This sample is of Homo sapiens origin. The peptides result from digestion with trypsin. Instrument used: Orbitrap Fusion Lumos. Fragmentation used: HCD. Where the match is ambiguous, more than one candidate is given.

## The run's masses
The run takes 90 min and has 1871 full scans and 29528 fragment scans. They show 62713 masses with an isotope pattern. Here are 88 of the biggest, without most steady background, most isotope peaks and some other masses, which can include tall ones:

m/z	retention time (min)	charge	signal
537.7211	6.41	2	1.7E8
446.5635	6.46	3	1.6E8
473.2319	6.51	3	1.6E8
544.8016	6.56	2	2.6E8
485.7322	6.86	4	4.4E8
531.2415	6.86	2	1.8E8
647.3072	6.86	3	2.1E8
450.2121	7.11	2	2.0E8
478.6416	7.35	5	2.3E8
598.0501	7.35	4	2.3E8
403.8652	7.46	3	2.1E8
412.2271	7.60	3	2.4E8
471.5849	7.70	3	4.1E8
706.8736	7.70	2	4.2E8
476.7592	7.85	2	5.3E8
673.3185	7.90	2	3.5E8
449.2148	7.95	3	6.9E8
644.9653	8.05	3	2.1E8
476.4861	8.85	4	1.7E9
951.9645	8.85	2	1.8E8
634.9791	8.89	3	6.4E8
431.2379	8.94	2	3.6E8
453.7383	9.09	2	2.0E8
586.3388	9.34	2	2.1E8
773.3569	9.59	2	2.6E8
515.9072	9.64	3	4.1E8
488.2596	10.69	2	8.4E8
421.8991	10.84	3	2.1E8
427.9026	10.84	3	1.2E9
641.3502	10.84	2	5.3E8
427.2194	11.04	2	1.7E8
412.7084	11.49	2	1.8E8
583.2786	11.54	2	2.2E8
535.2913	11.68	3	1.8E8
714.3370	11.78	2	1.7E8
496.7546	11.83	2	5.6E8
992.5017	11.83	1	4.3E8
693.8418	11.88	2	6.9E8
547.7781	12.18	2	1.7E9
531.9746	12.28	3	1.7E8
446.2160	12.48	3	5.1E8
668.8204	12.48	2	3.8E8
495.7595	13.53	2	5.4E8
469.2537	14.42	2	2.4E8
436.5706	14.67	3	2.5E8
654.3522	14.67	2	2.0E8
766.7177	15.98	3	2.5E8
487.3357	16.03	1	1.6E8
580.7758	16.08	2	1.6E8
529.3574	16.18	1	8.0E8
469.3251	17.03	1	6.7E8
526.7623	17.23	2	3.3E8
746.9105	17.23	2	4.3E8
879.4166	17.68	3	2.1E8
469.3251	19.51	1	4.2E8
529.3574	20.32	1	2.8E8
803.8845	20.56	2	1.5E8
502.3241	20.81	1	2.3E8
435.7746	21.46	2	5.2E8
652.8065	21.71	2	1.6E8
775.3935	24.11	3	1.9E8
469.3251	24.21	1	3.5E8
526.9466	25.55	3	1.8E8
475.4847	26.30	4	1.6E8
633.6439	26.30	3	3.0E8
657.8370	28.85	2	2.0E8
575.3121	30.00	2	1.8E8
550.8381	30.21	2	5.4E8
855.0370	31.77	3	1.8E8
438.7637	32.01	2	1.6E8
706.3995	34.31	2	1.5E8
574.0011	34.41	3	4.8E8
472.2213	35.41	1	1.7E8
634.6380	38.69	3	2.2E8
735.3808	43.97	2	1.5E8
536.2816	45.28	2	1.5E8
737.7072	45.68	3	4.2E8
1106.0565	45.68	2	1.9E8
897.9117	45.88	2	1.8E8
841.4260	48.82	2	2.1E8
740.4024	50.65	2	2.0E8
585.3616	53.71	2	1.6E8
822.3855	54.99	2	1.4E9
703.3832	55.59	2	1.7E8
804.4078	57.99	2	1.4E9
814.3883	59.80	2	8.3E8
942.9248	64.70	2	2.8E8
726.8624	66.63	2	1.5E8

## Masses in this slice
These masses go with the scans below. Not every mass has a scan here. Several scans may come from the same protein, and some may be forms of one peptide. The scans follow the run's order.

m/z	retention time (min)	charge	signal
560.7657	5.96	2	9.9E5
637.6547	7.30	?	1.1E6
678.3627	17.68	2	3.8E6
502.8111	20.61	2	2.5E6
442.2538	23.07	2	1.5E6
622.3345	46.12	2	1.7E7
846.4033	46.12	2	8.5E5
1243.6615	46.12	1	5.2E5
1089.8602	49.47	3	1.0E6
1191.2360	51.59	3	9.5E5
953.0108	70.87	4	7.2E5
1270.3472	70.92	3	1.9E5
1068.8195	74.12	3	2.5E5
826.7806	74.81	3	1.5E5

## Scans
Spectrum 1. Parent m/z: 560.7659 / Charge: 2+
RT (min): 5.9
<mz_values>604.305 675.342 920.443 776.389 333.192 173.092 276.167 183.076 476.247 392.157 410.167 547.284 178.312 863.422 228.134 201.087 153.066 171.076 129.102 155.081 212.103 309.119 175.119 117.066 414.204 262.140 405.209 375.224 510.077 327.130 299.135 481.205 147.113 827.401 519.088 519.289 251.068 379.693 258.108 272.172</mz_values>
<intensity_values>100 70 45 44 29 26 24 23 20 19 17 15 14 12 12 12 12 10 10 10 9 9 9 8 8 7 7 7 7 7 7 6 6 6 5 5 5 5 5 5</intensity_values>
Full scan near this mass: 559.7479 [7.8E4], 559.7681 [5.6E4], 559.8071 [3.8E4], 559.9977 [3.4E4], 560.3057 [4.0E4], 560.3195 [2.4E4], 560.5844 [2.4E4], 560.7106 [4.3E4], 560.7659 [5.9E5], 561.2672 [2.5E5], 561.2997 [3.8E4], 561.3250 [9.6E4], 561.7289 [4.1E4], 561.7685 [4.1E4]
Peak labels: 175.12 (y1); 276.17 (y2); 405.21 (y3); 476.25 (y4); 547.28 (y5); 604.31 (y6); 675.34 (y7); 776.39 (y8); 863.42 (y9); 920.44 (y10); 201.09 (b2); 258.11 (b3); 379.69 (y8-H2O(2+)); 183.08 (b2-H2O); 327.13 (b4-H2O); 173.09 (a2)
Matches:
- EAGSTAGAAETR (prob. 0.99)
Source protein: Paralemmin-1 (PALM, O75781)

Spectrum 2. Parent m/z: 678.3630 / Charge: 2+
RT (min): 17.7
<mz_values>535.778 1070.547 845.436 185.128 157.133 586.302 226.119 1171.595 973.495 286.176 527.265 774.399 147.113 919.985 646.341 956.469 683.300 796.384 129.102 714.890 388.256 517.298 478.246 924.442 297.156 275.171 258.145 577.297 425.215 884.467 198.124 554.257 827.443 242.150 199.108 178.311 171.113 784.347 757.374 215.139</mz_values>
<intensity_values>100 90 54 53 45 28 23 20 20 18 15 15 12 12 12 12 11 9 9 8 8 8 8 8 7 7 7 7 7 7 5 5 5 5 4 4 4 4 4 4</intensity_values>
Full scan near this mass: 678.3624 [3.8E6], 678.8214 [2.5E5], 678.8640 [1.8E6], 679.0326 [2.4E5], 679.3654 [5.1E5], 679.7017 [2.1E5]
Peak labels: 147.11 (y1); 275.17 (y2); 388.26 (y3); 517.30 (y4); 646.34 (y5); 774.40 (y6); 845.44 (y7); 973.50 (y8); 1070.55 (y9); 535.78 (y9(2+)); 1171.60 (y10); 586.30 (y10(2+)); 185.13 (b2); 286.18 (b3); 129.10 (y1-H2O); 258.15 (y2-NH3); 757.37 (y6-NH3); 956.47 (y8-NH3); 478.25 (y8-H2O(2+)); 527.27 (y9-NH3(2+)); 577.30 (y10-H2O(2+)); 157.13 (a2); 171.11 (internal-TP-CO); 198.12 (internal-PQ-CO); 199.11 (internal-TP); 215.14 (internal-IT); 226.12 (internal-PQ); 242.15 (internal-LQ); 297.16 (internal-PQA); 425.22 (internal-PQAQ); 554.26 (internal-PQAQE); 683.30 (internal-PQAQEE)
Matches:
- AITPQAQEELQK (prob. 0.99)
Source protein: A-kinase anchor protein 12 (AKAP12, Q02952)

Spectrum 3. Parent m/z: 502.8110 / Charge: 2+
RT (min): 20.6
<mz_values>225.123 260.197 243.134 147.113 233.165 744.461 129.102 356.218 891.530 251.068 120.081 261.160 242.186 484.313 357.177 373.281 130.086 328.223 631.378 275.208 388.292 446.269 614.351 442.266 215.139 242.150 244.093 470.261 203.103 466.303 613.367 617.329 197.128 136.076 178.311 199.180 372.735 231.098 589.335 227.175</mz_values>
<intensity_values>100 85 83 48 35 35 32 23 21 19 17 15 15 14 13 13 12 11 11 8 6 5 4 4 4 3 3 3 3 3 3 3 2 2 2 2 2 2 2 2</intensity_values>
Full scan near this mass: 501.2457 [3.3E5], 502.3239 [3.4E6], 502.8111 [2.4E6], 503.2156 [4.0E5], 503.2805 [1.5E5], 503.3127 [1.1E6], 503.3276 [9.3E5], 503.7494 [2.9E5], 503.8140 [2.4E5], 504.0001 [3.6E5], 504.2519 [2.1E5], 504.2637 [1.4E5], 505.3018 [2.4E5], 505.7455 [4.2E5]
Peak labels: 147.11 (y1); 891.53 (y7); 446.27 (y7(2+)); 227.18 (b2); 484.31 (b4); 631.38 (b5); 744.46 (b6); 372.74 (b6(2+)); 129.10 (y1-H2O); 130.09 (y1-NH3); 466.30 (b4-H2O); 613.37 (b5-H2O); 614.35 (b5-NH3); 199.18 (a2); 120.08 (imm. F)
Matches:
- IIKEFINK (prob. 0.90)
- IFLQDIKK (prob. 0.05)
More than one sequence is compatible with the scan.
Source protein: Solute carrier family 2, facilitated glucose transporter member 14 (SLC2A14, Q8TDB8) (or a close relative)

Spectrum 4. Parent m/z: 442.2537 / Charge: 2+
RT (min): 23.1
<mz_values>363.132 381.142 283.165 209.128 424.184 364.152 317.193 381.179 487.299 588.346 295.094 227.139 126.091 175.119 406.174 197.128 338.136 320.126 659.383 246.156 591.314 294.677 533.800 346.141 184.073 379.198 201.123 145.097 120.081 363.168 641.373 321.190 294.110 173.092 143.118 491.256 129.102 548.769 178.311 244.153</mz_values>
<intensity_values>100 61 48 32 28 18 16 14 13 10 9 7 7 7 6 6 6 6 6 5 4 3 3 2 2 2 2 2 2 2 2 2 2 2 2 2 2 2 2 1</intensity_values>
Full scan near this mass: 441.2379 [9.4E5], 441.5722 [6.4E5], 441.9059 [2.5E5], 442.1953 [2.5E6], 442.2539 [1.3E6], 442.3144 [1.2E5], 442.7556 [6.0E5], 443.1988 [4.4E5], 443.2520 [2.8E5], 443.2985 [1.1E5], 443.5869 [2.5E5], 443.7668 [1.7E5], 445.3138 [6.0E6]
Peak labels: no assignments
Matches: unidentified

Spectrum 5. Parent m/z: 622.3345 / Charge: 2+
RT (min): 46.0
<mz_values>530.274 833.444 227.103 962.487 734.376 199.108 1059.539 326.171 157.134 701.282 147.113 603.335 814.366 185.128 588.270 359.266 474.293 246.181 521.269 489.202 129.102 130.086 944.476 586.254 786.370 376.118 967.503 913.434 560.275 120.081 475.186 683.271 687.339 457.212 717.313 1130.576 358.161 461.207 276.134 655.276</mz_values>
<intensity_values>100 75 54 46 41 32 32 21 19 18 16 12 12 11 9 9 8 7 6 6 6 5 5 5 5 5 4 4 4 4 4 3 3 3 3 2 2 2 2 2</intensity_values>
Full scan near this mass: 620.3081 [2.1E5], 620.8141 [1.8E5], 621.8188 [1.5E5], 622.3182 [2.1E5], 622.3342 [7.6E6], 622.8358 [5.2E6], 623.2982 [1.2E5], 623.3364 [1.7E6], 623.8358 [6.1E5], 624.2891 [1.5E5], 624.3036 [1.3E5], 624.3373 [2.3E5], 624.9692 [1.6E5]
Peak labels: 147.11 (y1); 246.18 (y2); 359.27 (y3); 474.29 (y4); 603.34 (y5); 734.38 (y6); 833.44 (y7); 962.49 (y8); 1059.54 (y9); 530.27 (y9(2+)); 1130.58 (y10); 185.13 (b2); 129.10 (y1-H2O); 130.09 (y1-NH3); 944.48 (y8-H2O); 521.27 (y9-H2O(2+)); 157.13 (a2); 199.11 (internal-PE-CO); 227.10 (internal-PE); 326.17 (internal-PEV); 358.16 (internal-EDL); 376.12 (internal-MED); 457.21 (internal-PEVM); 475.19 (internal-VMED); 489.20 (internal-EVME); 586.25 (internal-PEVME); 701.28 (internal-PEVMED)
Matches:
- LAPEVMEDLVK (prob. 0.99)
Source protein: Visinin-like protein 1 (VSNL1, P62760)

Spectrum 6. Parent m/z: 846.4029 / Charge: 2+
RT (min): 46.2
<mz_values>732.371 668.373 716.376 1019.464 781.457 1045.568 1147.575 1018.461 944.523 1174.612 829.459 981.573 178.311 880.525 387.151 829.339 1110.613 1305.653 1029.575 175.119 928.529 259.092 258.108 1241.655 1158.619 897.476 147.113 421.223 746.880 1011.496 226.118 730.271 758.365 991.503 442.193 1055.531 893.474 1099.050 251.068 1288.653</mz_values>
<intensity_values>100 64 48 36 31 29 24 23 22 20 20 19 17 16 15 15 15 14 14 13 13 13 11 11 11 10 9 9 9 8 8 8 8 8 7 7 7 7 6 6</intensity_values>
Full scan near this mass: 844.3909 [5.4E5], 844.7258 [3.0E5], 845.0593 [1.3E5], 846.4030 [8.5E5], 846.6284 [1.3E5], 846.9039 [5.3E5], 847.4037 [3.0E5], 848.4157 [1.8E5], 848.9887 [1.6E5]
Peak labels: 175.12 (y1); 421.22 (y3); 732.37 (y6); 944.52 (y8); 1045.57 (y9); 1174.61 (y10); 1305.65 (y11); 258.11 (b3); 387.15 (b4); 668.37 (y6-CH4SO); 781.46 (y7-CH4SO); 880.53 (y8-CH4SO); 981.57 (y9-CH4SO); 1110.61 (y10-CH4SO); 1241.66 (y11-CH4SO); 730.27 (b7-H2O); 829.34 (b8-H2O)
Matches:
- GAEEMETVIPVDVM[Oxidation]R (prob. 0.98)
Source protein: Parkinson disease protein 7 (PARK7, Q99497)

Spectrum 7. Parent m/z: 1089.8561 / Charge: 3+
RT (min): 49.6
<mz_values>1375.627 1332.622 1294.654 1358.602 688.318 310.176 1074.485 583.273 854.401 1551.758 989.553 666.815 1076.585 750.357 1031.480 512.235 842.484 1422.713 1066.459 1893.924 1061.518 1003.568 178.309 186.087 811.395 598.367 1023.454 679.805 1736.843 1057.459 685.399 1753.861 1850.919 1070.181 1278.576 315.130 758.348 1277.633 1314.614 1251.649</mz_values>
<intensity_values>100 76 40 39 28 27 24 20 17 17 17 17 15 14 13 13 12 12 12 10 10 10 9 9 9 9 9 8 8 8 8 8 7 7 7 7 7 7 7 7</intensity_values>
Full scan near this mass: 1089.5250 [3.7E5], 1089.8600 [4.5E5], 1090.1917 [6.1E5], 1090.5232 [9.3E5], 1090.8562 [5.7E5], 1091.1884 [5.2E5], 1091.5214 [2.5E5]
Peak labels: no assignments
Matches: no reliable match

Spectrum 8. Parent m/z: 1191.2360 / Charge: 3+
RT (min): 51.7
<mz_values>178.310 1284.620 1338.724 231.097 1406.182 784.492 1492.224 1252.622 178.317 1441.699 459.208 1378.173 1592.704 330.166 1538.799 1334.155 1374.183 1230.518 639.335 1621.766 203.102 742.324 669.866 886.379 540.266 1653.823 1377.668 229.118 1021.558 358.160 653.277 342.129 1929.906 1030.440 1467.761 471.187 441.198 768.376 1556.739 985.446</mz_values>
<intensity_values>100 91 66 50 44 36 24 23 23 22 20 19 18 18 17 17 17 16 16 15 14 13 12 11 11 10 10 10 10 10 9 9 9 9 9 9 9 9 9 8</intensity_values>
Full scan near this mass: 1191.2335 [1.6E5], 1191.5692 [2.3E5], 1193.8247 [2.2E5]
Peak labels: 784.49 (y7); 1338.72 (y12); 669.87 (y12(2+)); 1467.76 (y13); 1538.80 (y14); 1653.82 (y15); 1929.91 (y17); 1284.62 (y23(2+)); 1334.16 (y24(2+)); 1377.67 (y25(2+)); 1406.18 (y26(2+)); 1441.70 (y27(2+)); 1492.22 (y28(2+)); 1556.74 (y29(2+)); 231.10 (b2); 330.17 (b3); 459.21 (b4); 1252.62 (y23-CH4SO(2+)); 1374.18 (y26-CH4SO(2+)); 441.20 (b4-H2O); 742.32 (b7-H2O); 886.38 (b9-H2O); 985.45 (b10-H2O); 203.10 (a2); 229.12 (internal-EV); 358.16 (internal-EVE); 540.27 (internal-PAEEL); 639.34 (internal-PAEELV); 1378.17 (y25(2+) 13C)
Matches:
- TEVEETAGSVPAEELVEM[Oxidation]DAEPQEAEPAKELVK at M+1 (prob. 0.85)
Source protein: A-kinase anchor protein 12 (AKAP12, Q02952)

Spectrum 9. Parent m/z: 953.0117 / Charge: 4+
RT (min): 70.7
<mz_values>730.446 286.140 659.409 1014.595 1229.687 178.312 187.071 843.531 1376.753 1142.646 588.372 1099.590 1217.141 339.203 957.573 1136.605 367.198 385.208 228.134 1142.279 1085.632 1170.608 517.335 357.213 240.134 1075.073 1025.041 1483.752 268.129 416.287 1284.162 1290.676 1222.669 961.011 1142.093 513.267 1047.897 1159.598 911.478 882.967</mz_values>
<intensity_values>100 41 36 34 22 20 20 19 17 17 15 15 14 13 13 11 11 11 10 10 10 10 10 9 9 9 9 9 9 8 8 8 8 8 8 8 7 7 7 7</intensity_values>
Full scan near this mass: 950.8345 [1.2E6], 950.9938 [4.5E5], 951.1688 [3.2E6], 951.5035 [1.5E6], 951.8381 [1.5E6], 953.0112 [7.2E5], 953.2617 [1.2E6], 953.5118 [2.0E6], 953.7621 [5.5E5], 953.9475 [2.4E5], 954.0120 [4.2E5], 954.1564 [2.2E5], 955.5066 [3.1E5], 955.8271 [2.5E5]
Peak labels: 416.29 (y4); 517.34 (y5); 588.37 (y6); 659.41 (y7); 730.45 (y8); 843.53 (y9); 957.57 (y10); 1014.60 (y11); 1085.63 (y12); 1142.65 (y13); 1229.69 (y14); 1376.75 (y15); 1099.59 (y35(3+)); 1142.28 (y36(3+)); 187.07 (b2); 286.14 (b3); 385.21 (b4); 513.27 (b5); 1075.07 (b21(2+)); 1217.14 (b25(2+)); 1290.68 (b26(2+)); 1483.75 (b31(2+)); 357.21 (y8-NH3(2+)); 268.13 (b3-H2O); 367.20 (b4-H2O); 228.13 (internal-VQ)
Matches:
- EGVVQGVASVAEKTKEQASHLGGAVFSGAGNIAAATGLVK (prob. 0.90)
Source protein: Beta-synuclein (SNCB, Q16143)

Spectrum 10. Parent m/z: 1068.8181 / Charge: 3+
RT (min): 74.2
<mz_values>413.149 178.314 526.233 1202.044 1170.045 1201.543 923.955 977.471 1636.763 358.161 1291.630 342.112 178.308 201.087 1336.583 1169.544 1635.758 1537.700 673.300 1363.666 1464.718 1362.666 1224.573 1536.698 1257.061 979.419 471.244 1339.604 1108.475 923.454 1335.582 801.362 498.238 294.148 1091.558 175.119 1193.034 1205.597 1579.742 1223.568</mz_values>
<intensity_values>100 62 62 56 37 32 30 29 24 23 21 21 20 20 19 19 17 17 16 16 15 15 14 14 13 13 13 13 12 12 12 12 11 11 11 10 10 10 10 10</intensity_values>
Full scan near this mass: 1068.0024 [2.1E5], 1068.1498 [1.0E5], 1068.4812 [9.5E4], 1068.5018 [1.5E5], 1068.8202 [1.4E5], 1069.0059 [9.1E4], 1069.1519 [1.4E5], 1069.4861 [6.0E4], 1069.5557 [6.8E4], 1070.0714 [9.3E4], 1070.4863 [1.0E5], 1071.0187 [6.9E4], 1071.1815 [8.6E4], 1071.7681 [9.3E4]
Peak labels: no assignments
Matches: no confident match

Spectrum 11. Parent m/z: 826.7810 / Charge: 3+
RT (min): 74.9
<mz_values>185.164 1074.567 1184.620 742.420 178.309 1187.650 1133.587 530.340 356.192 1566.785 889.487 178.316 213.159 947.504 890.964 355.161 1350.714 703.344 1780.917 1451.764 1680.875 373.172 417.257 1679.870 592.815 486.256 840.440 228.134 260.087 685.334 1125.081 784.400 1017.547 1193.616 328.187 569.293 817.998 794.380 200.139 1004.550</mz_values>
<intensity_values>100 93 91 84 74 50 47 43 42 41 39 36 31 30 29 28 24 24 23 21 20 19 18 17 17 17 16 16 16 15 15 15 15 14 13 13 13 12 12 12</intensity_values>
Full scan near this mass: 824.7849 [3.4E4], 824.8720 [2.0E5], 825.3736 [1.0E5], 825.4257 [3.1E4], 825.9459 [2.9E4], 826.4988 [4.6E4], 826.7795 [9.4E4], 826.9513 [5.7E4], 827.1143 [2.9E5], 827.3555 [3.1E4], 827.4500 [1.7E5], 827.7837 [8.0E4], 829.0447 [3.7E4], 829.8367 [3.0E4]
Peak labels: 417.26 (y3); 530.34 (y4); 742.42 (y6); 889.49 (y7); 1017.55 (y8); 1074.57 (y9); 1187.65 (y10); 1350.71 (y11); 1451.76 (y12); 1566.79 (y13); 1679.87 (y14); 840.44 (y14(2+)); 1780.92 (y15); 890.96 (y15(2+)); 947.50 (y16(2+)); 1133.59 (y20(2+)); 213.16 (b2); 328.19 (b3); 1125.08 (y20-NH3(2+)); 185.16 (a2); 260.09 (internal-DGS); 373.17 (internal-DGSL); 1680.88 (y14 13C)
Matches:
- LVDGSLLTLDTYLGQFPDIKNR (prob. 0.99)
Source protein: Amphiphysin (AMPH, P49418)

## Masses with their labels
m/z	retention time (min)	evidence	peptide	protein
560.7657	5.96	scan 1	EAGSTAGAAETR	PALM
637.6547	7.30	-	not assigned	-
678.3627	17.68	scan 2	AITPQAQEELQK	AKAP12
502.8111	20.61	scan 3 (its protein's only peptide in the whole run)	IIKEFINK	SLC2A14 (or a close relative) (rests on one peptide)
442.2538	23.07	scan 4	not assigned	-
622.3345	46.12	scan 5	LAPEVMEDLVK	VSNL1
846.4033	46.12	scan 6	GAEEMETVIPVDVM[Oxidation]R	PARK7
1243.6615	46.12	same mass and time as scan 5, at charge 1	LAPEVMEDLVK	VSNL1
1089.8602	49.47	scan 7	not assigned	-
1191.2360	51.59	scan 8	TEVEETAGSVPAEELVEM[Oxidation]DAEPQEAEPAKELVK at M+1	AKAP12
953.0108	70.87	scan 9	EGVVQGVASVAEKTKEQASHLGGAVFSGAGNIAAATGLVK	SNCB
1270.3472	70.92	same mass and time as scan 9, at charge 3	EGVVQGVASVAEKTKEQASHLGGAVFSGAGNIAAATGLVK	SNCB
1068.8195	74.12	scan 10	not assigned	-
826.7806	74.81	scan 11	LVDGSLLTLDTYLGQFPDIKNR	AMPH

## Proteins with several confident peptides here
- Scans 2 and 8: 2 peptides of A-kinase anchor protein 12 (AKAP12, Q02952). These scans cover residues 433-465 and 1758-1769 of its 1782 residues.